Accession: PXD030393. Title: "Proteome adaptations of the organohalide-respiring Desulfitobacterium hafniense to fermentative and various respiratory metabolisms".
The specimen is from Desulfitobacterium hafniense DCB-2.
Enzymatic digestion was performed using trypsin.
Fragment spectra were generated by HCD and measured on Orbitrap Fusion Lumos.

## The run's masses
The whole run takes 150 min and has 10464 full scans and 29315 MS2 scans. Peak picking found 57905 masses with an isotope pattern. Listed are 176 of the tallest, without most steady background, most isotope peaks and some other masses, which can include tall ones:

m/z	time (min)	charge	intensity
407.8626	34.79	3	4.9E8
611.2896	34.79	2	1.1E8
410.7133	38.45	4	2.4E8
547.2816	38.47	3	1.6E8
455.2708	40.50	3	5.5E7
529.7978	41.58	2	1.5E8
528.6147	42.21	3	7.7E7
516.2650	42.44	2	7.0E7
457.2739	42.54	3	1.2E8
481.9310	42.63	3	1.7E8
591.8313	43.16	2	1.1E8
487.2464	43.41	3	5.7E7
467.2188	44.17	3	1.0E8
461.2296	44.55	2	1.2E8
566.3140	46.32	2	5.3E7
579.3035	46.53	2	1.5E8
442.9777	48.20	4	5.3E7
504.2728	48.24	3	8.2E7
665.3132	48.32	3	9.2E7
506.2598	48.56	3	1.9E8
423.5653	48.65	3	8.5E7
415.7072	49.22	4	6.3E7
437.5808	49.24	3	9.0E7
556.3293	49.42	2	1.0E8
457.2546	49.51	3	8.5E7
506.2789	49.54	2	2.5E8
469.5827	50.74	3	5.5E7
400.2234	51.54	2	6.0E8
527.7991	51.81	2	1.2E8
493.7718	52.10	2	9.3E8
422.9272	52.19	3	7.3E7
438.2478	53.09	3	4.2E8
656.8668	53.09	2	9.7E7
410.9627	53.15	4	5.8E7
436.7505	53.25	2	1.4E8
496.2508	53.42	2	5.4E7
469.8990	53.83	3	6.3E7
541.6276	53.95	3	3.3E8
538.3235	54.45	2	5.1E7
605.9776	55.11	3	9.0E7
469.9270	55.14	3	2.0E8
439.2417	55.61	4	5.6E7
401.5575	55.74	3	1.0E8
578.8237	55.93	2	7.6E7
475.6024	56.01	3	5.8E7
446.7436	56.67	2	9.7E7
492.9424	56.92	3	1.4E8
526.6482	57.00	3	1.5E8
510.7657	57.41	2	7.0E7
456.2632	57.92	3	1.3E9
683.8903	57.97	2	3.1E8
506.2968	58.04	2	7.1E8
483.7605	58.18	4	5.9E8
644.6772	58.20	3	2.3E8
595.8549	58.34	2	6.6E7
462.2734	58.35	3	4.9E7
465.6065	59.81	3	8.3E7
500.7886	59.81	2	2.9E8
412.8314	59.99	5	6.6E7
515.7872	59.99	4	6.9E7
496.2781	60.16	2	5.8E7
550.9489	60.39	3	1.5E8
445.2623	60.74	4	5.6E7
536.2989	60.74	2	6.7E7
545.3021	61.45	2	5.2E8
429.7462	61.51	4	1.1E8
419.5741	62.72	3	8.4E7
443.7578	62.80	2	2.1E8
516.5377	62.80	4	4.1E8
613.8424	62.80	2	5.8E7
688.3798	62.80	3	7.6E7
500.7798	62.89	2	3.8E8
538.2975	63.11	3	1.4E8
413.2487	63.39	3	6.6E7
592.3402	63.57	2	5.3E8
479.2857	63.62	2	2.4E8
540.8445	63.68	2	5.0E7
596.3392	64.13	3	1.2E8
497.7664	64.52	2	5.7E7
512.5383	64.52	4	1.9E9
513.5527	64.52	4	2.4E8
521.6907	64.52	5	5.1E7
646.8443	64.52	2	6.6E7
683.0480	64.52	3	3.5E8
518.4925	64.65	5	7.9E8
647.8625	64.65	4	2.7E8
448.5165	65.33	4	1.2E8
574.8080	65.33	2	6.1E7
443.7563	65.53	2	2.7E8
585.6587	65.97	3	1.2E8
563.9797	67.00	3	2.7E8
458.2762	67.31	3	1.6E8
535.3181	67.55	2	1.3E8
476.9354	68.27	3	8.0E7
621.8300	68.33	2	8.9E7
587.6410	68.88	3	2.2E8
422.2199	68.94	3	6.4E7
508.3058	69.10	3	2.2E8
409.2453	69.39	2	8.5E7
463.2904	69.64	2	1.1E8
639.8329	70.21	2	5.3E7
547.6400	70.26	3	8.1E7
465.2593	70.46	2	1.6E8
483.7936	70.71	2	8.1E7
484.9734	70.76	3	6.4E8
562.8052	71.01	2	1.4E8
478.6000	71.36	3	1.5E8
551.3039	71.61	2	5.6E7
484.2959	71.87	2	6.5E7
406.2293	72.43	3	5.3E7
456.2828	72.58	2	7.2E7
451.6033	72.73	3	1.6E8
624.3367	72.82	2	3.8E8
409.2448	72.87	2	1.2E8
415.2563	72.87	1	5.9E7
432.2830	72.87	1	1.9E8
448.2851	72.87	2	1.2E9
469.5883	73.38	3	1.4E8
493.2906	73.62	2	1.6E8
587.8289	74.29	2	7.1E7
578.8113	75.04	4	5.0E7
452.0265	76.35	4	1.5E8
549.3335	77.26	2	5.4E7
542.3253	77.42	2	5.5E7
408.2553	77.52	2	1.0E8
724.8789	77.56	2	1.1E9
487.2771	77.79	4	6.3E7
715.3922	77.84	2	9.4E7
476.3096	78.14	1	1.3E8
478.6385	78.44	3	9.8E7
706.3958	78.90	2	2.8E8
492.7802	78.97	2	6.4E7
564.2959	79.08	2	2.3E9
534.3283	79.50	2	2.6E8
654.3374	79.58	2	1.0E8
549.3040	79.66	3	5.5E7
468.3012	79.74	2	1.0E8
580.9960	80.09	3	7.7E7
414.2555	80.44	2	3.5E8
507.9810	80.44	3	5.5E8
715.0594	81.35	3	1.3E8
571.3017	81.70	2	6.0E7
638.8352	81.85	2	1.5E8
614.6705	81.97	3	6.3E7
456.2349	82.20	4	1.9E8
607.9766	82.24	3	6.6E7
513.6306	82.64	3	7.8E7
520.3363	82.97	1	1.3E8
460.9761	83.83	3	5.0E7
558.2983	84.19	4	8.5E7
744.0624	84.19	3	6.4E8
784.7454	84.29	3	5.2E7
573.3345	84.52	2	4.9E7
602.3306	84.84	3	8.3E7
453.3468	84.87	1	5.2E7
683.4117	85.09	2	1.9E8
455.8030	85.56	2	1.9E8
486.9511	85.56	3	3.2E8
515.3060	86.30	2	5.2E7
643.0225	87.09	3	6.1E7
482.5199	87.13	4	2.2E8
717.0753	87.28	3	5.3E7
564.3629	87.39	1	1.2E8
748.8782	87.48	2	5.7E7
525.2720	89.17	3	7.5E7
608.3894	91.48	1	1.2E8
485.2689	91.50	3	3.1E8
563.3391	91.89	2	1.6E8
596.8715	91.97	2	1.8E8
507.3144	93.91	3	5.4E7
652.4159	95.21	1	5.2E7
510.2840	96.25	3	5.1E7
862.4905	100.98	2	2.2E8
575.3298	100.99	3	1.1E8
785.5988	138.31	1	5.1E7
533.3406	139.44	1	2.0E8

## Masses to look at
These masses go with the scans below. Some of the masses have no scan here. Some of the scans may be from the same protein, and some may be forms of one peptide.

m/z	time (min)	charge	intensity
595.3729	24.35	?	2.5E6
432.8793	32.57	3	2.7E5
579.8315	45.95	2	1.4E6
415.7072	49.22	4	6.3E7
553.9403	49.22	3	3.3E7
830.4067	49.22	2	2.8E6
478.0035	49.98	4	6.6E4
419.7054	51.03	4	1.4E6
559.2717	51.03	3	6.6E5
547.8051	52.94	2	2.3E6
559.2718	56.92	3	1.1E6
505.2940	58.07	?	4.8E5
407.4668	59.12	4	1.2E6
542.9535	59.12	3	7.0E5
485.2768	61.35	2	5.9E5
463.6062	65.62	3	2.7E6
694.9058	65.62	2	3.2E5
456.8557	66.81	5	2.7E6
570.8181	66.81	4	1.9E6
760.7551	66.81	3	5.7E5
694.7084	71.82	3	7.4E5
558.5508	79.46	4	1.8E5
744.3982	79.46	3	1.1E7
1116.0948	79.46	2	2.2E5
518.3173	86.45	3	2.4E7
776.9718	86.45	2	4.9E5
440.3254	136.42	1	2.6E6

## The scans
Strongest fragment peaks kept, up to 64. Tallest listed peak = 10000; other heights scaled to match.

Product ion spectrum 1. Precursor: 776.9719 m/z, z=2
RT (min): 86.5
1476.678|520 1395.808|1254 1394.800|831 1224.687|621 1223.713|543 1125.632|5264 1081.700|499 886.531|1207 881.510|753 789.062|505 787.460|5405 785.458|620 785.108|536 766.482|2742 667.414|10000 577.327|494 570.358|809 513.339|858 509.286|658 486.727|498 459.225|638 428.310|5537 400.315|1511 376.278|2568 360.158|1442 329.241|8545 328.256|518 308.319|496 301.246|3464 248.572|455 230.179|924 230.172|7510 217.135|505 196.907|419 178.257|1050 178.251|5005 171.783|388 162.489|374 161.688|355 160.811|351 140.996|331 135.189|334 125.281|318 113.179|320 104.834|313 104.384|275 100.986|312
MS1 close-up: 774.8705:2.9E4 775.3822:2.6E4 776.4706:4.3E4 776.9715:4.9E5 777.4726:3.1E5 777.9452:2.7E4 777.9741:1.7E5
Best hit: [TMT6plex]-VVPFDVPGHK[TMT6plex], 99%
Source protein: Orn/Lys/Arg decarboxylase major region (Dhaf_0181, B8FZG6)
Labelled peaks: intact tag 230.172, a1 301.246, b1 329.241, internal-PFD 360.158, y1 376.278, a2 400.315, b2 428.310, internal-VPFD 459.225, y2 513.339, y3 570.358, y4 667.414, y5 766.482, b5 787.460, y6 881.510, b6 886.531, y8 1125.632

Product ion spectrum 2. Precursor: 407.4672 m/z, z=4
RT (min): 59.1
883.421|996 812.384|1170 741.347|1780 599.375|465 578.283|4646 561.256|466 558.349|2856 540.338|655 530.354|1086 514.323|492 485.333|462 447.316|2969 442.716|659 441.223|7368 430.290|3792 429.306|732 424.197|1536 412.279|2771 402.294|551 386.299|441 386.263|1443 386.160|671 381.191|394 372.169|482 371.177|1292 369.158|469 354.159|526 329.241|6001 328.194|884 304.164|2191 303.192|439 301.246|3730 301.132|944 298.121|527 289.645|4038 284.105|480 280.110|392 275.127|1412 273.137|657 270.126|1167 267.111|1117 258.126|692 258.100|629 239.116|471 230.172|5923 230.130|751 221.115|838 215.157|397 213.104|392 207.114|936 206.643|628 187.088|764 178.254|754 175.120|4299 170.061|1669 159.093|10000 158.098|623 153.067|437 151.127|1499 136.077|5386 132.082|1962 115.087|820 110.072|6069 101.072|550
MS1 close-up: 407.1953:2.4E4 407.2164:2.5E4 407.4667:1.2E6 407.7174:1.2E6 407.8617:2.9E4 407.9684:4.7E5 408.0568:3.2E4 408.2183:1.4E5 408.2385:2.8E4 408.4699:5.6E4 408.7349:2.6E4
Best hit: [TMT6plex]-VTQWAAYHHER, 99%
Source protein: Metal dependent phosphohydrolase (Dhaf_4392, B8FVJ5)
Labelled peaks: Imm-Q 101.072, Imm-H 110.072, Imm-Y 136.077, Imm-W 159.093, y1 175.120, y3^2+ 221.115, internal-WA-28 230.130, intact tag 230.172, internal-HE-28 239.116, internal-WA 258.126, internal-HE 267.111, internal-YH-28 273.137, internal-HH 275.127, y4^2+ 289.645, internal-YH 301.132, a1 301.246, y2 304.164, b1 329.241, y5^2+ 371.177, internal-AYH 372.169, a2 402.294, b2-18 412.279, y3-17 424.197, b2 430.290, y3 441.223, a3 530.354, b3-18 540.338, b3 558.349, y4-17 561.256, y4 578.283, y5 741.347, y6 812.384, y7 883.421

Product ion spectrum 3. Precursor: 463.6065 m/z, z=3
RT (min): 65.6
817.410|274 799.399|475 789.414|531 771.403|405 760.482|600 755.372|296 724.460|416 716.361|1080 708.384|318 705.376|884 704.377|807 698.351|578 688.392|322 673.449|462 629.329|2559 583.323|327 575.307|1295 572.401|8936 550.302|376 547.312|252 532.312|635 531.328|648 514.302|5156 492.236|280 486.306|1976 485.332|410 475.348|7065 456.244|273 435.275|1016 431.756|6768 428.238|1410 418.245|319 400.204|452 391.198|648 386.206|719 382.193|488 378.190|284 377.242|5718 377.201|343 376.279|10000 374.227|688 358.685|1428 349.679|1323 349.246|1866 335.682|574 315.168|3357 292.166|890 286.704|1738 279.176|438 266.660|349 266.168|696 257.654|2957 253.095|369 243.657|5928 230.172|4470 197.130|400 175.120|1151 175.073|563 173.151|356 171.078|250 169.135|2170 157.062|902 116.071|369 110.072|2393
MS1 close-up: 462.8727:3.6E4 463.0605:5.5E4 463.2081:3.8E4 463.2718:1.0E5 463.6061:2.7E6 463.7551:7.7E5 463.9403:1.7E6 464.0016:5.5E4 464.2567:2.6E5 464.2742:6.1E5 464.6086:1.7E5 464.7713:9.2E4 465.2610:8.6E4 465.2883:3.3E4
Best hit: [TMT6plex]-FHN[Deamidated]STPVK[TMT6plex], 99%
Source protein: Glycolate oxidase iron-sulfur subunit (Dhaf_4384, B8FVI7)
Labelled peaks: Imm-H 110.072, internal-PV-28 169.135, internal-PV 197.130, intact tag 230.172, internal-HN[Deamidated] 253.095, b2^2+ 257.654, y3^2+ 286.704, b3^2+ 315.168, a1 349.246, b4-18^2+ 349.679, b4^2+ 358.685, y1 376.279, b1 377.242, b5-18^2+ 400.204, y2 475.348, a2 486.306, b2 514.302, y3 572.401, b3 629.329, y4 673.449, b4-18 698.351, b4 716.361, y5 760.482, a5 789.414, b5-18 799.399, b5 817.410

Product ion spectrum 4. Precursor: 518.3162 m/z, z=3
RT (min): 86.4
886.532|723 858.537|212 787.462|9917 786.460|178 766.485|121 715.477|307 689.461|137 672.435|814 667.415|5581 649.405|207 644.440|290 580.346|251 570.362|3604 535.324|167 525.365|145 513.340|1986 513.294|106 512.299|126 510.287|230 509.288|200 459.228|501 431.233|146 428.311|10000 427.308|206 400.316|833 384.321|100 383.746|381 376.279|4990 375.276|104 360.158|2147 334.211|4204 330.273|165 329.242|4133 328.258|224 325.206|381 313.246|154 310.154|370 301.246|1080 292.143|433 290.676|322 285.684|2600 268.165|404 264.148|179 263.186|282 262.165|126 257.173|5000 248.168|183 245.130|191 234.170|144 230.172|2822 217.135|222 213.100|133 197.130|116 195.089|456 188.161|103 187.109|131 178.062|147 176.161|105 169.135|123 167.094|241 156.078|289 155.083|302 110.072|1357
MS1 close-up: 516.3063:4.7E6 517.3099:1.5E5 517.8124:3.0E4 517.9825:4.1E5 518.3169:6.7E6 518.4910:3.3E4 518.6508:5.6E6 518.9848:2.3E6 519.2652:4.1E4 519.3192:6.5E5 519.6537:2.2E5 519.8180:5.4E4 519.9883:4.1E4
The same neutral mass as scan 1, in a different charge state and at about the same time. Recurring here: that scan's b2, b5, b6, y1, y2, y3, y4 and y5.
Best hit: [TMT6plex]-VVPFDVPGHK[TMT6plex], 99%
Source protein: Orn/Lys/Arg decarboxylase major region (Dhaf_0181, B8FZG6)
Labelled peaks: Imm-H 110.072, internal-PG 155.083, internal-GH-28 167.094, internal-VP-28 169.135, internal-GH 195.089, internal-VP 197.130, internal-PF-28 217.135, intact tag 230.172, internal-PF 245.130, y2^2+ 257.173, y3^2+ 285.684, internal-PGH 292.143, a1 301.246, b1 329.242, y4^2+ 334.211, internal-PFD 360.158, y1 376.279, y5^2+ 383.746, a2 400.316, b2 428.311, internal-VPFD 459.228, y2 513.340, b3 525.365, y3 570.362, a4 644.440, y4-18 649.405, y4 667.415, b4 672.435, y5 766.485, b5 787.462, a6 858.537, b6 886.532

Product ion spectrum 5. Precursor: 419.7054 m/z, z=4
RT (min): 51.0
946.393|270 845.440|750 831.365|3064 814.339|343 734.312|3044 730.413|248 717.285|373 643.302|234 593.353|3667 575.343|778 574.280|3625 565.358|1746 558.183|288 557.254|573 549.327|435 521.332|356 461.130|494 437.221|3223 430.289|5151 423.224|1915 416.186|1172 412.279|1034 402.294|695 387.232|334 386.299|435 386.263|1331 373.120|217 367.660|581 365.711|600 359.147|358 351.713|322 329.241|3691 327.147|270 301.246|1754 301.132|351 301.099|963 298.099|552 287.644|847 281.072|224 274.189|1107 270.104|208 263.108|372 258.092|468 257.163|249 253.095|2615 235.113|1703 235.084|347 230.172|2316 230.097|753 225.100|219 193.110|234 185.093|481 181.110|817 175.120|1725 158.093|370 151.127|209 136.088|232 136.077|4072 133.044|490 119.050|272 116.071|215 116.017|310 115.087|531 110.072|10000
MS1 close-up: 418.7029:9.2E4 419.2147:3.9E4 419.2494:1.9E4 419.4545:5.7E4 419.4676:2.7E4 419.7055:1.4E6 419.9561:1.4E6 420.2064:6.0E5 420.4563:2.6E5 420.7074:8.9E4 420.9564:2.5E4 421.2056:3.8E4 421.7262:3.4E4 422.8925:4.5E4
Best hit: [TMT6plex]-VTYHDPC[Carbamidomethyl]HM[Dioxidation]VR, 90%
Source protein: Glycolate oxidase iron-sulfur subunit (Dhaf_4384, B8FVI7)
Labelled peaks: Imm-H 110.072, Imm-C(cam) 133.044, Imm-Y 136.077, y1-17 158.093, y1 175.120, internal-HD-28 225.100, internal-PC[Carbamidomethyl]-28 230.097, intact tag 230.172, internal-M[Dioxidation]V-28 235.113, internal-HD 253.095, y2-17 257.163, internal-PC[Carbamidomethyl] 258.092, internal-M[Dioxidation]V 263.108, internal-C[Carbamidomethyl]H-28 270.104, y2 274.189, y4^2+ 287.644, internal-C[Carbamidomethyl]H 298.099, internal-HM[Dioxidation] 301.099, internal-YH 301.132, a1 301.246, b1 329.241, y5-17^2+ 359.147, b4^2+ 365.711, y5^2+ 367.660, internal-DPC[Carbamidomethyl] 373.120, a2 402.294, b2-18 412.279, y6^2+ 416.186, b5^2+ 423.224, b2 430.289, y3 437.221, internal-C[Carbamidomethyl]HM[Dioxidation] 461.130, y4-17 557.254, internal-PC[Carbamidomethyl]HM[Dioxidation] 558.183, a3 565.358, y4 574.280, b3-18 575.343, b3 593.353, y5-17 717.285, b4 730.413, y5 734.312, y6-17 814.339, y6 831.365, b5 845.440, y7 946.393

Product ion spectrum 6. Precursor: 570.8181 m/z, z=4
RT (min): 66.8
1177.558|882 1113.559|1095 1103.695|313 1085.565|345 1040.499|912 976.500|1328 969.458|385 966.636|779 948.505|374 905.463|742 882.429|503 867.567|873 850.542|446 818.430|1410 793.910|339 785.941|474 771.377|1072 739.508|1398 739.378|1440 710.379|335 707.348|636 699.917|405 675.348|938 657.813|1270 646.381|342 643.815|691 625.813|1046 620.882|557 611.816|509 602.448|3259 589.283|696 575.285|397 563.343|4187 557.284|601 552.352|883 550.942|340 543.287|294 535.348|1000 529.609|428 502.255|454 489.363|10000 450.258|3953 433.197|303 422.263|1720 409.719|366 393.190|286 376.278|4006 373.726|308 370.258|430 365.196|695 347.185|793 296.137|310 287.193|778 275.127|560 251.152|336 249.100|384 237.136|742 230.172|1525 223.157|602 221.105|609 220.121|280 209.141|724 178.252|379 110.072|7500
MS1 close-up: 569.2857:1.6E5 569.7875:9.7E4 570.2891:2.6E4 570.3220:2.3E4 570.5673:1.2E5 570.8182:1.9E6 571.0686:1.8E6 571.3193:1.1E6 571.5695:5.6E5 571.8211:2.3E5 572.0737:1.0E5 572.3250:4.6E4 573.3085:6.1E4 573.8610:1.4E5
Best hit: [TMT6plex]-GYLM[Oxidation]GDSAHHVQHILK[TMT6plex], 99%
Source protein: Uncharacterized protein (Dhaf_1512, B8FP39)
Labelled peaks: Imm-H 110.072, internal-HV-28 209.141, internal-HI-28 223.157, intact tag 230.172, internal-HV 237.136, internal-HI 251.152, internal-HH 275.127, b1 287.193, internal-SAH 296.137, internal-HVQ 365.196, y4^2+ 370.258, y1 376.278, a2 422.263, internal-SAHH 433.197, b2 450.258, y2 489.363, internal-HHVQ 502.255, a3 535.348, y7^2+ 552.352, b3 563.343, b9^2+ 589.283, y3 602.448, y8^2+ 620.882, b4-64 646.381, b10^2+ 657.813, y10^2+ 699.917, b11^2+ 707.348, b4 710.379, y4 739.508, b12^2+ 771.377, y12^2+ 785.941, b6-64 818.430, y5-17 850.542, y5 867.567, b6 882.429, b7-64 905.463, y6 966.636, b7 969.458, b8-64 976.500, b8 1040.499, y7 1103.695, b9-64 1113.559, b9 1177.558

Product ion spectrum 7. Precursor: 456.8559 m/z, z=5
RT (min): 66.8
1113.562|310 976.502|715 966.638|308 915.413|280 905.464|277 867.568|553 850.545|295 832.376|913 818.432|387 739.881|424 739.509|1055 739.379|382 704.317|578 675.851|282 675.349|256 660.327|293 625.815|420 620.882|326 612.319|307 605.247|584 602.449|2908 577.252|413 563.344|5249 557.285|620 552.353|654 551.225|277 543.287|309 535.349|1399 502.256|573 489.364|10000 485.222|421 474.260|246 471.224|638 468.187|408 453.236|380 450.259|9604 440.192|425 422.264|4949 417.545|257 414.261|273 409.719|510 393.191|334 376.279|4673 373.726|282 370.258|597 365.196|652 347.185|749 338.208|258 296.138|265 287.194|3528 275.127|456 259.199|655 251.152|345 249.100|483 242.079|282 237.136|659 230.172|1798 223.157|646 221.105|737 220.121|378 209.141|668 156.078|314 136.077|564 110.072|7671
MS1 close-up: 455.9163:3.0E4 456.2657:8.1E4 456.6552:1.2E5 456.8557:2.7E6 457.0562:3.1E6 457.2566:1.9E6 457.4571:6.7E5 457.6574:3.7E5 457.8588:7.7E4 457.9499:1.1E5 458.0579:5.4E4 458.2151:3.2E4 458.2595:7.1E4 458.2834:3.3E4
Same neutral mass as scan 6, in a different charge state and at about the same time. The peaks in common include scan 6's y2, y3, y4, y4^2+, y5, y6, y7^2+ and y8^2+.
Best hit: [TMT6plex]-GYLM[Oxidation]GDSAHHVQHILK[TMT6plex], 99%
Source protein: Uncharacterized protein (Dhaf_1512, B8FP39)
Labelled peaks: Imm-H 110.072, Imm-Y 136.077, internal-HV-28 209.141, internal-HI-28 223.157, intact tag 230.172, internal-HV 237.136, internal-HI 251.152, a1 259.199, internal-HH 275.127, b1 287.194, internal-SAH 296.138, internal-HVQ 365.196, y4^2+ 370.258, y1 376.279, y8^3+ 414.261, a2 422.264, b2 450.259, y2 489.364, internal-HHVQ 502.256, a3 535.349, y7^2+ 552.353, b3 563.344, y3 602.449, y8^2+ 620.882, y4 739.509, b6-64 818.432, y5-17 850.545, y5 867.568, b7-64 905.464, y6 966.638, b8-64 976.502, b9-64 1113.562

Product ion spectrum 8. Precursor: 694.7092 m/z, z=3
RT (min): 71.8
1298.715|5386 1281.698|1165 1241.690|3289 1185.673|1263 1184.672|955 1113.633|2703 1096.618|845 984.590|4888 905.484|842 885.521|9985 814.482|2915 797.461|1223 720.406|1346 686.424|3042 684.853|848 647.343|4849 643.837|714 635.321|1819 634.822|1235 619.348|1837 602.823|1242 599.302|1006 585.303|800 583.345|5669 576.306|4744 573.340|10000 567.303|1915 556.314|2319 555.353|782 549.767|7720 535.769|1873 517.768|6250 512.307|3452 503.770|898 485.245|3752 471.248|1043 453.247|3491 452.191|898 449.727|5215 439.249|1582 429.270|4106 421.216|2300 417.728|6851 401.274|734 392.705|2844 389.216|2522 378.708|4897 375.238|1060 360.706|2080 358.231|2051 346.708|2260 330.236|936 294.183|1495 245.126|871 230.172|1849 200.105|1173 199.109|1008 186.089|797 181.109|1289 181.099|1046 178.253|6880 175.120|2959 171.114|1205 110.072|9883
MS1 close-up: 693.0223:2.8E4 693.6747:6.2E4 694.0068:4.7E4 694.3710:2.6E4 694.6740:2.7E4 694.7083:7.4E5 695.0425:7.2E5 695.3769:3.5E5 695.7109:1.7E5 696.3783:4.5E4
Best hit: [TMT6plex]-QAM[Oxidation]AHGGAEVAQLPTLSR, 99%
Source protein: Beta-lactamase domain protein (Dhaf_2788, B8FX93)
Labelled peaks: Imm-H 110.072, internal-VA 171.114, y1 175.120, internal-PT-18 181.099, internal-GGA 186.089, internal-PT 199.109, internal-AQ 200.105, intact tag 230.172, y2-17 245.126, a1 330.236, b1 358.231, y3 375.238, b5^2+ 392.705, a2 401.274, b6^2+ 421.216, b2 429.270, b7^2+ 449.727, b8^2+ 485.245, b3-64 512.307, b9^2+ 549.767, y5-17 556.314, y5 573.340, b3 576.306, b4-64 583.345, b10^2+ 599.302, a4 619.348, b11^2+ 634.822, b11^2+ M+1 635.321, b4 647.343, y6 686.424, b5-64 720.406, y7-17 797.461, y7 814.482, y8 885.521, b8-64 905.484, y9 984.590, y10 1113.633, y11 1184.672, y11 M+1 1185.673, y12 1241.690, y13-17 1281.698, y13 1298.715

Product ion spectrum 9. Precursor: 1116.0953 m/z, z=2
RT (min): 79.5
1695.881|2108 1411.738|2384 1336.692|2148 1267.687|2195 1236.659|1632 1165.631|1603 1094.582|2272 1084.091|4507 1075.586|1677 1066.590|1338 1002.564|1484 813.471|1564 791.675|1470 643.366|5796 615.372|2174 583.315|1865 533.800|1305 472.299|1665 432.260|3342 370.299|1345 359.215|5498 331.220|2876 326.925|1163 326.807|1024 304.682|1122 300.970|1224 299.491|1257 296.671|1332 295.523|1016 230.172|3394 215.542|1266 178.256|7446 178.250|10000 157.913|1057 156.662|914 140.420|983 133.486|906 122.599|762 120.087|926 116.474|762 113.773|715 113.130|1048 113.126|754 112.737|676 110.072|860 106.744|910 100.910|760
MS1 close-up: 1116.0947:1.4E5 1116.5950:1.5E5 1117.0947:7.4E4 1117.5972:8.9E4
Best hit: [TMT6plex]-EIGNIGSGHAATALSTM[Oxidation]LSR, 90%
Source protein: CheC, inhibitor of MCP methylation (Dhaf_4130, B8FTP7)
Labelled peaks: Imm-H 110.072, intact tag 230.172, a1 331.220, b1 359.215, b2 472.299, b10^2+ 583.315, a4 615.372, b4 643.366, b6 813.471, y10-64 1002.564, a9 1066.590, precursor-64^2+ 1084.091, b9 1094.582, b10 1165.631, b11 1236.659, y13-64 1267.687, y15-64 1411.738, y18-64 1695.881

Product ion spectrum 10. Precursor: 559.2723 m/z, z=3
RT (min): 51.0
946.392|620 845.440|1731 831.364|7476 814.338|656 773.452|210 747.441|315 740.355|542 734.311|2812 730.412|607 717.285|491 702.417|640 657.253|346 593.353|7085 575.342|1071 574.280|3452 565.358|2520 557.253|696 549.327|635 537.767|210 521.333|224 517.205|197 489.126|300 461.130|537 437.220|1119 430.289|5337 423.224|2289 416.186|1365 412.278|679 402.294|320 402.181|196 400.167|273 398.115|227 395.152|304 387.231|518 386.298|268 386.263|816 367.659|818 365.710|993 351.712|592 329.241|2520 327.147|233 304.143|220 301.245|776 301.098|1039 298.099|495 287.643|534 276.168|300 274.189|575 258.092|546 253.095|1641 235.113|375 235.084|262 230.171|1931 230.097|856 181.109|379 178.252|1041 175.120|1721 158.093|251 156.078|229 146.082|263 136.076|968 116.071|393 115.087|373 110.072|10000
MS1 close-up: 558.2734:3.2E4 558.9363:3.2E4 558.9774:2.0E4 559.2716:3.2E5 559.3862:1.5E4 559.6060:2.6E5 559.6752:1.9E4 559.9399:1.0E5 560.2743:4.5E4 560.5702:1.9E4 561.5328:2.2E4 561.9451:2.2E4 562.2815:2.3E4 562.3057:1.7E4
The same neutral mass as scan 5, at another charge and at about the same time. Recurring here: that scan's y3, y4, y4^2+, y5, y5^2+, y6, y6^2+ and y7.
Best hit: [TMT6plex]-VTYHDPC[Carbamidomethyl]HM[Dioxidation]VR, 90%
Source protein: Glycolate oxidase iron-sulfur subunit (Dhaf_4384, B8FVI7)
Labelled peaks: Imm-H 110.072, Imm-Y 136.076, y1-17 158.093, y1 175.120, internal-PC[Carbamidomethyl]-28 230.097, intact tag 230.171, internal-HD 253.095, internal-PC[Carbamidomethyl] 258.092, y2 274.189, y4^2+ 287.643, internal-C[Carbamidomethyl]H 298.099, internal-HM[Dioxidation] 301.098, a1 301.245, b1 329.241, b4^2+ 365.710, y5^2+ 367.659, internal-PC[Carbamidomethyl]H 395.152, internal-HM[Dioxidation]V 400.167, internal-TYH 402.181, a2 402.294, b2-18 412.278, y6^2+ 416.186, b5^2+ 423.224, b2 430.289, y3 437.220, internal-C[Carbamidomethyl]HM[Dioxidation] 461.130, internal-TYHD 517.205, y4-17 557.253, a3 565.358, y4 574.280, b3-18 575.342, b3 593.353, internal-PC[Carbamidomethyl]HM[Dioxidation]V 657.253, a4 702.417, y5-17 717.285, b4 730.412, y5 734.311, y6-17 814.338, y6 831.364, b5 845.440, y7 946.392

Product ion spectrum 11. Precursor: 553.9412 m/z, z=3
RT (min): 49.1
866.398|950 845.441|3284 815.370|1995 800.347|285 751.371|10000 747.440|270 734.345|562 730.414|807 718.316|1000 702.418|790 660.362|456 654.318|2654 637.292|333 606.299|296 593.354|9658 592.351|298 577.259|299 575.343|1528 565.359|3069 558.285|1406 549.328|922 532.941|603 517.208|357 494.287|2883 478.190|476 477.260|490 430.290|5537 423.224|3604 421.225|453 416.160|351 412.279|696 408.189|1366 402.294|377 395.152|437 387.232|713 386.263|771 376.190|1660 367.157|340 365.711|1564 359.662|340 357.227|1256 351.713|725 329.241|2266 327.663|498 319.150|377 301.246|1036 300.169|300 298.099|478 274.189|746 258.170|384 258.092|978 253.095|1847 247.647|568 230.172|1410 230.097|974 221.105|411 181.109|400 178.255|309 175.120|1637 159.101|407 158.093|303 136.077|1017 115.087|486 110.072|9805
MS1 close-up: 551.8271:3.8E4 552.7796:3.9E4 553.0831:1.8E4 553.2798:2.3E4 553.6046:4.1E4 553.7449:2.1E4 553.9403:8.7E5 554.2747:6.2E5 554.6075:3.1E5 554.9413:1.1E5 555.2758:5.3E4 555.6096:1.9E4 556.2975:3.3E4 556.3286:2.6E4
Relative to scan 5, this peptide measures about 15.99 Da lighter. Recurring here: scan 5's b2, b3, b4, b4^2+, b5, b5^2+, y1 and y2. Shifted by that mass, divided by the ion's charge: that scan's y3 to 421.225, y4 to 558.285, y5 to 718.316, y5^2+ to 359.662, y6 to 815.370.
Best hit: [TMT6plex]-VTYHDPC[Carbamidomethyl]HM[Oxidation]VR, 99%
Source protein: Glycolate oxidase iron-sulfur subunit (Dhaf_4384, B8FVI7)
Labelled peaks: Imm-H 110.072, Imm-Y 136.077, y1-17 158.093, y1 175.120, internal-PC[Carbamidomethyl]-28 230.097, intact tag 230.172, internal-HD 253.095, internal-PC[Carbamidomethyl] 258.092, y2 274.189, internal-C[Carbamidomethyl]H 298.099, a1 301.246, y5-64^2+ 327.663, b1 329.241, y3-64 357.227, y5^2+ 359.662, b4^2+ 365.711, y6-64^2+ 376.190, internal-PC[Carbamidomethyl]H 395.152, a2 402.294, y6^2+ 408.189, b2-18 412.279, internal-YHD 416.160, y3 421.225, b5^2+ 423.224, b2 430.290, y4-64 494.287, internal-TYHD 517.208, y4 558.285, a3 565.359, b3-18 575.343, b3 593.354, y5-64 654.318, a4 702.418, y5 718.316, b4 730.414, b10-18^2+ 734.345, y6-64 751.371, y6 815.370, b5 845.441, y7-64 866.398

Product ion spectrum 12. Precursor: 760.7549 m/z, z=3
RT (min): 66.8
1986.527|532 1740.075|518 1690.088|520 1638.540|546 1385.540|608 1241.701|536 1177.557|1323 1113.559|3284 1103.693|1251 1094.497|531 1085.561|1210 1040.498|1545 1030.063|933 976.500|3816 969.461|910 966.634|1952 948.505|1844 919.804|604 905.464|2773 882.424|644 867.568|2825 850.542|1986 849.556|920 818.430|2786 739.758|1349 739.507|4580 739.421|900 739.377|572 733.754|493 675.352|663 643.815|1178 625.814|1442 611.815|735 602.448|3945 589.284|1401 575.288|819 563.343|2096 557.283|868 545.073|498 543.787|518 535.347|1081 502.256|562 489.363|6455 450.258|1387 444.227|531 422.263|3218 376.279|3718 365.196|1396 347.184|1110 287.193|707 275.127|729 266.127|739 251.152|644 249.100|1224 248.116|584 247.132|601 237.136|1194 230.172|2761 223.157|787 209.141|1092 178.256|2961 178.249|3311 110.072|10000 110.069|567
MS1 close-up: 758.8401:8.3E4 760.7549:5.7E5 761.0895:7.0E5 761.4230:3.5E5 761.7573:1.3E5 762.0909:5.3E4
The same neutral mass as scan 7, at another charge and at about the same time. Recurring here: scan 7's b2, b3, y1, y2, y3, y4, y5 and y6.
Best hit: [TMT6plex]-GYLM[Oxidation]GDSAHHVQHILK[TMT6plex], 99%
Source protein: Uncharacterized protein (Dhaf_1512, B8FP39)
Labelled peaks: Imm-H 110.072, internal-HV-28 209.141, internal-HI-28 223.157, intact tag 230.172, internal-HV 237.136, internal-HH-28 247.132, internal-HI 251.152, internal-QH 266.127, internal-HH 275.127, b1 287.193, internal-HVQ 365.196, y1 376.279, a2 422.263, b2 450.258, y2 489.363, internal-HHVQ 502.256, a3 535.347, b3 563.343, b9^2+ 589.284, y3 602.448, precursor-64^3+ 739.421, y4 739.507, precursor-64^3+ M+1 739.758, b6-64 818.430, y5-17 850.542, y5 867.568, b6 882.424, b7-64 905.464, y6 966.634, b7 969.461, b8-64 976.500, b8 1040.498, y7 1103.693, b9-64 1113.559, b9 1177.557

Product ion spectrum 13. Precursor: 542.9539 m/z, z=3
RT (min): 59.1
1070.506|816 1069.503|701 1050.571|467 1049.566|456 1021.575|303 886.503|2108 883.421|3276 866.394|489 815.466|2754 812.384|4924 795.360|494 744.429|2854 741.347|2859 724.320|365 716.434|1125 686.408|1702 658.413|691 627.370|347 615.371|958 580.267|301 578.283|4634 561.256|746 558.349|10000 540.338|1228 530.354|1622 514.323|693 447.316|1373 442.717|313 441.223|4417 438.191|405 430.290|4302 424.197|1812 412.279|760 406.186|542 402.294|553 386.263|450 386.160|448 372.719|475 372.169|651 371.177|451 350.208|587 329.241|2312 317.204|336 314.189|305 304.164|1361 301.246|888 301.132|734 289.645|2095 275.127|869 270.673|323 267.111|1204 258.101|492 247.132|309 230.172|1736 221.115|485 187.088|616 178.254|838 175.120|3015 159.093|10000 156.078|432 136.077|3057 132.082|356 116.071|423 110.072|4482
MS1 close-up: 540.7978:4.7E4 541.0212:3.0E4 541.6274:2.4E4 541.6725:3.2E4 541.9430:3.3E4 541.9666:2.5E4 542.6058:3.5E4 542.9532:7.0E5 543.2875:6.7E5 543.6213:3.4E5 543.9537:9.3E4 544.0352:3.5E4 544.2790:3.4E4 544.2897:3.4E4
The same neutral mass as scan 2, at another charge and at about the same time. Recurring here: scan 2's y3, y3^2+, y4, y4^2+, y5, y5^2+, y6 and y7.
Best hit: [TMT6plex]-VTQWAAYHHER, 99%
Source protein: Metal dependent phosphohydrolase (Dhaf_4392, B8FVJ5)
Labelled peaks: Imm-H 110.072, Imm-Y 136.077, Imm-W 159.093, y1 175.120, y3^2+ 221.115, intact tag 230.172, internal-HH-28 247.132, internal-HE 267.111, internal-HH 275.127, y4^2+ 289.645, internal-YH 301.132, a1 301.246, y2 304.164, b1 329.241, y5^2+ 371.177, internal-AYH 372.169, a2 402.294, b2-18 412.279, y3-17 424.197, b2 430.290, internal-YHH 438.191, y3 441.223, a3 530.354, b3-18 540.338, b3 558.349, y4-17 561.256, y4 578.283, a4 716.434, y5-17 724.320, y5 741.347, b4 744.429, y6-17 795.360, y6 812.384, b5 815.466, y7-17 866.394, y7 883.421, b6 886.503, a7 1021.575, b7 1049.566, b7 M+1 1050.571, y8 1069.503, y8 M+1 1070.506

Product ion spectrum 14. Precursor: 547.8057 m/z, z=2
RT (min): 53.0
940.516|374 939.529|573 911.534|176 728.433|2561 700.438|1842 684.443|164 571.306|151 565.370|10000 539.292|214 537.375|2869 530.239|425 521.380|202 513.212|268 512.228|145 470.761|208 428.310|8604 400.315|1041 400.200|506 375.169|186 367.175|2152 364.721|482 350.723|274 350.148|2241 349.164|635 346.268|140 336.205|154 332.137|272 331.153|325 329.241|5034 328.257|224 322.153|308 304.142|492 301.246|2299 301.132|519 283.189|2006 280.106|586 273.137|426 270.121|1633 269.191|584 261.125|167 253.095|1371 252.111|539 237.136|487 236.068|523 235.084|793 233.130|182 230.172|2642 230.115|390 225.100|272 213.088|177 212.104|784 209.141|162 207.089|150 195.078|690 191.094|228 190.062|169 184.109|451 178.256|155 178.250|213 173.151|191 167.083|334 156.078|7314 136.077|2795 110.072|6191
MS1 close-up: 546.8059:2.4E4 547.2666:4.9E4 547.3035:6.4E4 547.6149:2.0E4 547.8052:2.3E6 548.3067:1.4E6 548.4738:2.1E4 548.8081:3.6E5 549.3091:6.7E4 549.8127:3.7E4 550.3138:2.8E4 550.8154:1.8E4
Best hit: [TMT6plex]-VVHYPNH, 99%
Source protein: Lysine 2,3-aminomutase YodO family protein (Dhaf_1337, B8G275)
Labelled peaks: Imm-H 110.072, Imm-Y 136.077, y1 156.078, internal-PN-28 184.109, internal-VH-28 209.141, internal-PN 212.104, intact tag 230.172, internal-YP-28 233.130, internal-VH 237.136, y2-18 252.111, y2-17 253.095, internal-YP 261.125, y2 270.121, internal-HY-28 273.137, internal-HY 301.132, a1 301.246, b1 329.241, y3-18 349.164, y3-17 350.148, b4^2+ 364.721, y3 367.175, internal-YPN 375.169, internal-VHY 400.200, a2 400.315, b2 428.310, y4-18 512.228, y4-17 513.212, y4 530.239, a3 537.375, precursor-17^2+ 539.292, b3 565.370, a4 700.438, b4 728.433, a6 911.534, b6 939.529

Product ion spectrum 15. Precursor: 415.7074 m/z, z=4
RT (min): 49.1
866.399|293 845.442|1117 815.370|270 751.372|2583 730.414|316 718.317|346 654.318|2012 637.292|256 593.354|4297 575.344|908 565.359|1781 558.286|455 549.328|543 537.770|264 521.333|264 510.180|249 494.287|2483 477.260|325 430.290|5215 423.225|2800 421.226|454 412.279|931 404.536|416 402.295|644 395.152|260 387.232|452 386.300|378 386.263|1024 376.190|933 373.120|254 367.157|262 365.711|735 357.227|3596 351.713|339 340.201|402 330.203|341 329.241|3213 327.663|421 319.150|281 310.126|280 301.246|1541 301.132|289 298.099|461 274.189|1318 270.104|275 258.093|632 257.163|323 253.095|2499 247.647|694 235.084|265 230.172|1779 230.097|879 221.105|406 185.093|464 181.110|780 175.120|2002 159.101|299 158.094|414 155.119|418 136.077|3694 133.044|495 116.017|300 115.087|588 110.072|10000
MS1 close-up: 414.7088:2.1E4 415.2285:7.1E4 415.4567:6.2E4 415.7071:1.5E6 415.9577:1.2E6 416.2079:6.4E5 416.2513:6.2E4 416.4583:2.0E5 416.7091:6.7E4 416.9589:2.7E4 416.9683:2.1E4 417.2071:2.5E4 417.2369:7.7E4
Same neutral mass as scan 11, in a different charge state and at about the same time. The peaks in common include scan 11's b5, b5^2+, y1, y2, y3, y4, y5 and y6.
Best hit: [TMT6plex]-VTYHDPC[Carbamidomethyl]HM[Oxidation]VR, 99%
Source protein: Glycolate oxidase iron-sulfur subunit (Dhaf_4384, B8FVI7)
Labelled peaks: Imm-H 110.072, Imm-C(cam) 133.044, Imm-Y 136.077, y1-17 158.094, y1 175.120, internal-PC[Carbamidomethyl]-28 230.097, intact tag 230.172, internal-HD 253.095, y2-17 257.163, internal-PC[Carbamidomethyl] 258.093, internal-C[Carbamidomethyl]H-28 270.104, y2 274.189, internal-C[Carbamidomethyl]H 298.099, internal-YH 301.132, a1 301.246, b1 329.241, y3-64 357.227, b4^2+ 365.711, internal-DPC[Carbamidomethyl] 373.120, internal-PC[Carbamidomethyl]H 395.152, a2 402.295, b2-18 412.279, y3 421.226, b5^2+ 423.225, b2 430.290, y4-64 494.287, internal-HDPC[Carbamidomethyl] 510.180, y4 558.286, a3 565.359, b3-18 575.344, b3 593.354, y5-64 654.318, y5 718.317, b4 730.414, y6-64 751.372, y6 815.370, b5 845.442, y7-64 866.399

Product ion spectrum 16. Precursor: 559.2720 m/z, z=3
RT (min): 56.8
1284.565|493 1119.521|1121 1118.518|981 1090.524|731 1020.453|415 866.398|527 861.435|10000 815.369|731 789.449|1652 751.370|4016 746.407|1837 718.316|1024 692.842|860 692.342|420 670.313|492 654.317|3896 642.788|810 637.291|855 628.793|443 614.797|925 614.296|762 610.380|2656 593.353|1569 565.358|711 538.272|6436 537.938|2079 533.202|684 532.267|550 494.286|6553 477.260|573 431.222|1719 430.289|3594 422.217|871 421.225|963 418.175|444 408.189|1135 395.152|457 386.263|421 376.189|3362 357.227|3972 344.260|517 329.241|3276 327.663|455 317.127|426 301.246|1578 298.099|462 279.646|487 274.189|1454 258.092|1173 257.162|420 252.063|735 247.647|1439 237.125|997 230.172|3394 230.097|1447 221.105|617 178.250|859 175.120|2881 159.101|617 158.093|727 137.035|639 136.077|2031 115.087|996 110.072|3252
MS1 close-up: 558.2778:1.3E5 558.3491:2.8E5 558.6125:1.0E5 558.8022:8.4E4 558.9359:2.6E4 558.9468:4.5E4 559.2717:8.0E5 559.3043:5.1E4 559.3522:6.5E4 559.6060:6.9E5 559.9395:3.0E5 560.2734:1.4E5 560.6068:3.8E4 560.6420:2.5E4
Against scan 11, this peptide measures about 15.99 Da heavier. Recurring here: scan 11's b2, b3, y1, y2, y3, y5, y6 and y6^2+. Moved by the same mass, divided by the ion's charge: scan 11's b4 to 746.407, b5 to 861.435, b5^2+ to 431.222.
Best hit: [TMT6plex]-VTYH[Oxidation]DPC[Carbamidomethyl]HM[Oxidation]VR, 90%
Source protein: Glycolate oxidase iron-sulfur subunit (Dhaf_4384, B8FVI7)
Labelled peaks: Imm-H 110.072, Imm-Y 136.077, y1-17 158.093, y1 175.120, internal-PC[Carbamidomethyl]-28 230.097, intact tag 230.172, y4-64^2+ 247.647, y2-17 257.162, internal-PC[Carbamidomethyl] 258.092, y2 274.189, y4^2+ 279.646, internal-C[Carbamidomethyl]H 298.099, a1 301.246, internal-YH[Oxidation] 317.127, b1 329.241, y3-64 357.227, y6-64^2+ 376.189, internal-PC[Carbamidomethyl]H 395.152, y6^2+ 408.189, internal-TYH[Oxidation] 418.175, y3 421.225, b5-18^2+ 422.217, b2 430.289, b5^2+ 431.222, y4-64 494.286, internal-TYH[Oxidation]D 533.202, precursor-64^3+ 537.938, a3 565.358, b3 593.353, y5-64 654.317, y5 718.316, b4 746.407, y6-64 751.370, y6 815.369, b5 861.435, y7-64 866.398, a7 1090.524, b7 1118.518, b7 M+1 1119.521

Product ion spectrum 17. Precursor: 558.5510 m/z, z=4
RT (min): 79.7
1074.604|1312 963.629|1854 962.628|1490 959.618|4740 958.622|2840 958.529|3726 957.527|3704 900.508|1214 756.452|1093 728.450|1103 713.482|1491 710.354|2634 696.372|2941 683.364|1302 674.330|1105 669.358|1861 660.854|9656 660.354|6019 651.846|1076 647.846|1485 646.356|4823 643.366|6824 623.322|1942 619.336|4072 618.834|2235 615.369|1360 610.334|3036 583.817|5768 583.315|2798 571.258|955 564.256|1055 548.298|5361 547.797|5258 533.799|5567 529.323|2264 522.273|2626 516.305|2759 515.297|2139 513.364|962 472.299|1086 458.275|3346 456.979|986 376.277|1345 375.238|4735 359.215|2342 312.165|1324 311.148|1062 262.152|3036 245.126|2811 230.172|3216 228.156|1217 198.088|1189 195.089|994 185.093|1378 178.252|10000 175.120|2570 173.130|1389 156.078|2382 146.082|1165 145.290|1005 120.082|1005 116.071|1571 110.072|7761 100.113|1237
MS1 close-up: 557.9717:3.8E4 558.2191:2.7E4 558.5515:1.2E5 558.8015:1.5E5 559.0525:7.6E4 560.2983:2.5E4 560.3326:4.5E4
Same neutral mass as scan 9, in a different charge state and at about the same time. Shared peaks include scan 9's b1, b2, b4 and b10^2+.
Best hit: [TMT6plex]-EIGNIGSGHAATALSTM[Oxidation]LSR, 99%
Source protein: CheC, inhibitor of MCP methylation (Dhaf_4130, B8FTP7)
Labelled peaks: Imm-H 110.072, y1 175.120, internal-GH 195.089, intact tag 230.172, y2-17 245.126, y2 262.152, y5^2+ 312.165, b1 359.215, y3 375.238, y4-64 458.275, b2 472.299, y4 522.273, b3 529.323, b9^2+ 547.797, b9^2+ M+1 548.298, b10^2+ 583.315, a4 615.369, b11^2+ 618.834, y5 623.322, b4 643.366, y6-64 646.356, b12-18^2+ 660.354, b12-18^2+ M+1 660.854, b12^2+ 669.358, y6 710.354, a5 728.450, b5 756.452, b7 900.508, b8 957.527, b8 M+1 958.529

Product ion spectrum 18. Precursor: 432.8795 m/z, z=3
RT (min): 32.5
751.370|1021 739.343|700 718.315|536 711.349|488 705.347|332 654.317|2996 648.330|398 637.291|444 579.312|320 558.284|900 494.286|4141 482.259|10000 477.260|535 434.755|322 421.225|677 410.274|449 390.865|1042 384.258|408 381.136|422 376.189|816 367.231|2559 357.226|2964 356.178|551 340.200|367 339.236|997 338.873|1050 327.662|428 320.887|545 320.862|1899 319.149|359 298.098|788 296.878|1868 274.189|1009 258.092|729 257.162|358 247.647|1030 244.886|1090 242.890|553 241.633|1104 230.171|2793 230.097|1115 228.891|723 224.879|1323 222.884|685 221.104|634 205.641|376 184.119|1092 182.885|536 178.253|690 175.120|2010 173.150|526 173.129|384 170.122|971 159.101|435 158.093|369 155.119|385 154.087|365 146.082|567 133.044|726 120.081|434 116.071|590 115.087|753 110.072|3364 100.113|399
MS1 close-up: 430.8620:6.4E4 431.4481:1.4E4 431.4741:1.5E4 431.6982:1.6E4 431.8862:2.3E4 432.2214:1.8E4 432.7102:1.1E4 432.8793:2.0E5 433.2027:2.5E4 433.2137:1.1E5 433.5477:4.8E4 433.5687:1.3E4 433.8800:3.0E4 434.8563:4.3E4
Compared with scan 15, the neutral mass is about 363.18 Da lighter. Recurring here: that scan's y1, y2, y3, y4 and y5. Shifted by that mass, divided by the ion's charge: scan 15's b4 to 367.231 (b1 here), b4^2+ to 184.119 (b1^2+ here), b5 to 482.259 (b2 here), b5^2+ to 241.633 (b2^2+ here).
Best hit: [TMT6plex]-HDPC[Carbamidomethyl]HM[Oxidation]VR, 98%
Source protein: Glycolate oxidase iron-sulfur subunit (Dhaf_4384, B8FVI7)
Labelled peaks: Imm-H 110.072, Imm-C(cam) 133.044, y1-17 158.093, y1 175.120, b1^2+ 184.119, intact tag 230.171, b2^2+ 241.633, y2-17 257.162, y2 274.189, a1 339.236, y3-64 357.226, b1 367.231, y3 421.225, b2 482.259, y4-64 494.286, y4 558.284, b3 579.312, y5-64 654.317, a4 711.349, y5 718.315, b4 739.343, y6-64 751.370

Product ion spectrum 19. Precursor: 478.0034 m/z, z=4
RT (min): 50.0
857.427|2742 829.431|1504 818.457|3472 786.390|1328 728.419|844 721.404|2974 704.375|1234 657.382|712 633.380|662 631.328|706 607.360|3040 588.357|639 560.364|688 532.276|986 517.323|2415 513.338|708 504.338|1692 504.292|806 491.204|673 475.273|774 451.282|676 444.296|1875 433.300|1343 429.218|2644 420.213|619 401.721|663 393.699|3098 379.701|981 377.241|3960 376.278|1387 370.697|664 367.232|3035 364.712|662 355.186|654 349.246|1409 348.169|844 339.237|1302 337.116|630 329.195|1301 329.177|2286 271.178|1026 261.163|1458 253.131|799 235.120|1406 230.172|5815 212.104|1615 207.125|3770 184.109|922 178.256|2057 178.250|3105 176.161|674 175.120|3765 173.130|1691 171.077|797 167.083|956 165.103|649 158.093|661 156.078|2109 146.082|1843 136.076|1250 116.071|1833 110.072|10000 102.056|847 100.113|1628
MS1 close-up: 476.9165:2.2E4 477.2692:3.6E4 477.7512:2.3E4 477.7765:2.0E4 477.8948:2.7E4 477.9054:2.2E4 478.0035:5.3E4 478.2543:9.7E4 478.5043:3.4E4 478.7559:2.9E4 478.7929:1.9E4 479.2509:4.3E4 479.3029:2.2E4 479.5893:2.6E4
Best hit: [TMT6plex]-HHH[Oxidation]EAPHPNYGVLR, 70%
Source protein: Metal dependent phosphohydrolase (Dhaf_4392, B8FVJ5), if the peptide is right
Labelled peaks: Imm-E 102.056, Imm-H 110.072, Imm-Y 136.076, y1-17 158.093, y1 175.120, internal-PN-28 184.109, internal-PH-28 207.125, internal-PN 212.104, intact tag 230.172, internal-PH 235.120, y2-17 271.178, b3^2+ 329.177, a1 339.237, b1 367.232, b4^2+ 393.699, b5-18^2+ 420.213, b5^2+ 429.218, y4 444.296, internal-HH[Oxidation]EA 491.204, b2 504.292, y5 607.360, y6-17 704.375, y6 721.404, b4 786.390, y7 818.457, a5 829.431, b5 857.427

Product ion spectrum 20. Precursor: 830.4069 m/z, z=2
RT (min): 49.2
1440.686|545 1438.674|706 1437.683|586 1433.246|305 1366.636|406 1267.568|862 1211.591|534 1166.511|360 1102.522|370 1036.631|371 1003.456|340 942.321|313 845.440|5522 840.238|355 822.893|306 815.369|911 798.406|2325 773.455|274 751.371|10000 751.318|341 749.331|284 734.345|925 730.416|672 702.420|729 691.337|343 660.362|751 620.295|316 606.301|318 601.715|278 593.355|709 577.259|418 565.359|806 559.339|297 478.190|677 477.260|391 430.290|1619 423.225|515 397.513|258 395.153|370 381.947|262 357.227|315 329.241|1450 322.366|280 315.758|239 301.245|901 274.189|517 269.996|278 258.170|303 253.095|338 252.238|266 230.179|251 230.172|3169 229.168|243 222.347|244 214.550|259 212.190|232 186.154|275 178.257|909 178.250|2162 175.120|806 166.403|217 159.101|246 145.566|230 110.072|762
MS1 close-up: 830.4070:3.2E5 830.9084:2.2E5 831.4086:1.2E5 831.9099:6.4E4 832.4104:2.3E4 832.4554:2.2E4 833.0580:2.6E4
Same neutral mass as scan 15, in a different charge state and at about the same time. Shared peaks include scan 15's b2, b3, b4, b5, b5^2+, y1, y2 and y6.
Best hit: [TMT6plex]-VTYHDPC[Carbamidomethyl]HM[Oxidation]VR, 99%
Source protein: Glycolate oxidase iron-sulfur subunit (Dhaf_4384, B8FVI7)
Labelled peaks: Imm-H 110.072, y1 175.120, intact tag 230.172, y2 274.189, a1 301.245, b1 329.241, y3-64 357.227, internal-PC[Carbamidomethyl]H 395.153, b5^2+ 423.225, b2 430.290, a3 565.359, b3 593.355, b8^2+ 620.295, a4 702.420, b4 730.416, b10-18^2+ 734.345, y6-64 751.371, precursor-64^2+ 798.406, y6 815.369, b5 845.440, y8-64 1003.456, b7 1102.522, y10-64 1267.568

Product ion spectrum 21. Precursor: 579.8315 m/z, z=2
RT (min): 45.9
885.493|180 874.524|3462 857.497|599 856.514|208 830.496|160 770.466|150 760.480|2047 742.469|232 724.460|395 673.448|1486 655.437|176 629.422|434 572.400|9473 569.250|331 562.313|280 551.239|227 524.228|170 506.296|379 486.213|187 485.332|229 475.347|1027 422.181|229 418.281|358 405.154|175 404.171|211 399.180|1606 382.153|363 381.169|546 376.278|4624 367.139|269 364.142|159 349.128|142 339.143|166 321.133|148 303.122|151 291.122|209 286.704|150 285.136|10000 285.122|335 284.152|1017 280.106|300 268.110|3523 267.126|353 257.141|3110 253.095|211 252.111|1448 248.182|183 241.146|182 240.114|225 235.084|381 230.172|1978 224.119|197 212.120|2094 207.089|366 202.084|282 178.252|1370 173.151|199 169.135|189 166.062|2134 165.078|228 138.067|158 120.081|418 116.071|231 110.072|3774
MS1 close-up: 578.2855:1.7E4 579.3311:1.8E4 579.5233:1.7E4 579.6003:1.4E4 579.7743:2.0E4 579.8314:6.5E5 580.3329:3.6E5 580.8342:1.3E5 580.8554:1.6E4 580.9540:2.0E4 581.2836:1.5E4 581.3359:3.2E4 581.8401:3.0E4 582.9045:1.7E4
Compared with scan 3, this peptide measures about 230.15 Da lighter. The peaks in common include scan 3's y1, y2, y3, y4 and y5. Moved by the same mass: scan 3's b3 to 399.180, b4 to 486.213.
Best hit: FHNSTPVK[TMT6plex], 99%
Source protein: Glycolate oxidase iron-sulfur subunit (Dhaf_4384, B8FVI7)
Labelled peaks: Imm-H 110.072, Imm-F 120.081, internal-NS 202.084, intact tag 230.172, internal-HN 252.111, a2 257.141, b2-18 267.126, b2 285.136, internal-HNS-18 321.133, internal-HNS 339.143, y1 376.278, b3-18 381.169, b3-17 382.153, b3 399.180, y2 475.347, b4 486.213, y7^2+ 506.296, b5-18 569.250, y3 572.400, y4-18 655.437, y4 673.448, y5-18 742.469, y5 760.480, y6-18 856.514, y6-17 857.497, y6 874.524

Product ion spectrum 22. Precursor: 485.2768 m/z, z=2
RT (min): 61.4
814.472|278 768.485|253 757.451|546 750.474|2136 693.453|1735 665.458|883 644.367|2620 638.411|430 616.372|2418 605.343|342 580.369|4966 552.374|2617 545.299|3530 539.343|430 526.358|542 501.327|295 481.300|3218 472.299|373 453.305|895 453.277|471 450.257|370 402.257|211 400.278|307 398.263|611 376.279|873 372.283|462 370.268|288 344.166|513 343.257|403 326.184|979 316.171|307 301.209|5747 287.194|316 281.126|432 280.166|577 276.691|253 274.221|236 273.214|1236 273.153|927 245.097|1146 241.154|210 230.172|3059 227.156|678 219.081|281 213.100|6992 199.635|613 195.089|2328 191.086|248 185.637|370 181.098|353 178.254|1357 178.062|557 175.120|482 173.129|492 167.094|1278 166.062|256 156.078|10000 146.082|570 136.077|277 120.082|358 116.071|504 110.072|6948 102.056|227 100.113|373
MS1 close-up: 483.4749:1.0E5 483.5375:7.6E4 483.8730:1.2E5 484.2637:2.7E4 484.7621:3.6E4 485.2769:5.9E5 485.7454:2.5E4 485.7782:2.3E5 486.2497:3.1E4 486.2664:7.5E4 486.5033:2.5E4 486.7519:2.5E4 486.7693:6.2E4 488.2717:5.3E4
Best hit: [TMT6plex]-APM[Oxidation]VIGH, 99%
Source protein: CheC, inhibitor of MCP methylation (Dhaf_4130, B8FTP7)
Labelled peaks: Imm-H 110.072, y1 156.078, y2-18 195.089, y2 213.100, intact tag 230.172, internal-PM[Oxidation] 245.097, a1 273.214, b1 301.209, y3 326.184, internal-PM[Oxidation]V 344.166, a2 370.268, b2 398.263, precursor-64^2+ 453.277, b3-64 481.300, b3 545.299, b4-64 580.369, y6-64 605.343, a4 616.372, b4 644.367, b5-64 693.453, b6-64 750.474, b5 757.451, b6 814.472

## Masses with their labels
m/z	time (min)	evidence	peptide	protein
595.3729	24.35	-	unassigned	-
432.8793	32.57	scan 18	[TMT6plex]-HDPC[Carbamidomethyl]HM[Oxidation]VR	Glycolate oxidase iron-sulfur subunit (B8FVI7)
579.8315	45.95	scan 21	FHNSTPVK[TMT6plex]	Glycolate oxidase iron-sulfur subunit (B8FVI7)
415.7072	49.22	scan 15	[TMT6plex]-VTYHDPC[Carbamidomethyl]HM[Oxidation]VR	Glycolate oxidase iron-sulfur subunit (B8FVI7)
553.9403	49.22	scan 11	[TMT6plex]-VTYHDPC[Carbamidomethyl]HM[Oxidation]VR	Glycolate oxidase iron-sulfur subunit (B8FVI7)
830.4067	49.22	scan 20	[TMT6plex]-VTYHDPC[Carbamidomethyl]HM[Oxidation]VR	Glycolate oxidase iron-sulfur subunit (B8FVI7)
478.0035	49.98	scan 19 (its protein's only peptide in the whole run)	[TMT6plex]-HHH[Oxidation]EAPHPNYGVLR (uncertain)	Metal dependent phosphohydrolase (B8FVJ5), if the peptide is right (rests on one peptide)
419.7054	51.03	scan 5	[TMT6plex]-VTYHDPC[Carbamidomethyl]HM[Dioxidation]VR	Glycolate oxidase iron-sulfur subunit (B8FVI7)
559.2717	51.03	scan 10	[TMT6plex]-VTYHDPC[Carbamidomethyl]HM[Dioxidation]VR	Glycolate oxidase iron-sulfur subunit (B8FVI7)
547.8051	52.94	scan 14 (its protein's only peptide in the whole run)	[TMT6plex]-VVHYPNH	Lysine 2,3-aminomutase YodO family protein (B8G275) (rests on one peptide)
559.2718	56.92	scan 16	[TMT6plex]-VTYH[Oxidation]DPC[Carbamidomethyl]HM[Oxidation]VR	Glycolate oxidase iron-sulfur subunit (B8FVI7)
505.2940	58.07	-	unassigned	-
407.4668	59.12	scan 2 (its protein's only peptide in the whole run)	[TMT6plex]-VTQWAAYHHER	Metal dependent phosphohydrolase (B8FVJ5) (rests on one peptide)
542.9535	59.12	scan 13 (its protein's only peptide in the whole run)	[TMT6plex]-VTQWAAYHHER	Metal dependent phosphohydrolase (B8FVJ5) (rests on one peptide)
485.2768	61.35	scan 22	[TMT6plex]-APM[Oxidation]VIGH	CheC, inhibitor of MCP methylation (B8FTP7)
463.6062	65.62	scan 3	[TMT6plex]-FHN[Deamidated]STPVK[TMT6plex]	Glycolate oxidase iron-sulfur subunit (B8FVI7)
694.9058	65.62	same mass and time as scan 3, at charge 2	[TMT6plex]-FHN[Deamidated]STPVK[TMT6plex]	Glycolate oxidase iron-sulfur subunit (B8FVI7)
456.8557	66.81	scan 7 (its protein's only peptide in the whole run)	[TMT6plex]-GYLM[Oxidation]GDSAHHVQHILK[TMT6plex]	Uncharacterized protein (B8FP39) (rests on one peptide)
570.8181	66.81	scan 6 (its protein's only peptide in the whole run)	[TMT6plex]-GYLM[Oxidation]GDSAHHVQHILK[TMT6plex]	Uncharacterized protein (B8FP39) (rests on one peptide)
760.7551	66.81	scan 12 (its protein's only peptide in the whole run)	[TMT6plex]-GYLM[Oxidation]GDSAHHVQHILK[TMT6plex]	Uncharacterized protein (B8FP39) (rests on one peptide)
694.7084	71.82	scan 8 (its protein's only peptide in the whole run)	[TMT6plex]-QAM[Oxidation]AHGGAEVAQLPTLSR	Beta-lactamase domain protein (B8FX93) (rests on one peptide)
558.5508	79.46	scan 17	[TMT6plex]-EIGNIGSGHAATALSTM[Oxidation]LSR	CheC, inhibitor of MCP methylation (B8FTP7)
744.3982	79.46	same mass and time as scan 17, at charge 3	[TMT6plex]-EIGNIGSGHAATALSTM[Oxidation]LSR	CheC, inhibitor of MCP methylation (B8FTP7)
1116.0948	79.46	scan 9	[TMT6plex]-EIGNIGSGHAATALSTM[Oxidation]LSR	CheC, inhibitor of MCP methylation (B8FTP7)
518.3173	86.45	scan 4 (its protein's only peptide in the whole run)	[TMT6plex]-VVPFDVPGHK[TMT6plex]	Orn/Lys/Arg decarboxylase major region (B8FZG6) (rests on one peptide)
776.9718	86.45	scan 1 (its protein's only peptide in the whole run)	[TMT6plex]-VVPFDVPGHK[TMT6plex]	Orn/Lys/Arg decarboxylase major region (B8FZG6) (rests on one peptide)
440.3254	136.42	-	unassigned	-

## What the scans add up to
- Scans 3, 5, 10, 11, 15, 16, 18, 20 and 21: 3 peptides of Glycolate oxidase iron-sulfur subunit (Dhaf_4384, B8FVI7). These scans cover residues 296-314 of its 414 residues.
- Scans 9, 17 and 22: 2 peptides of CheC, inhibitor of MCP methylation (Dhaf_4130, B8FTP7). These scans cover residues 13-32 and 49-55 of its 198 residues.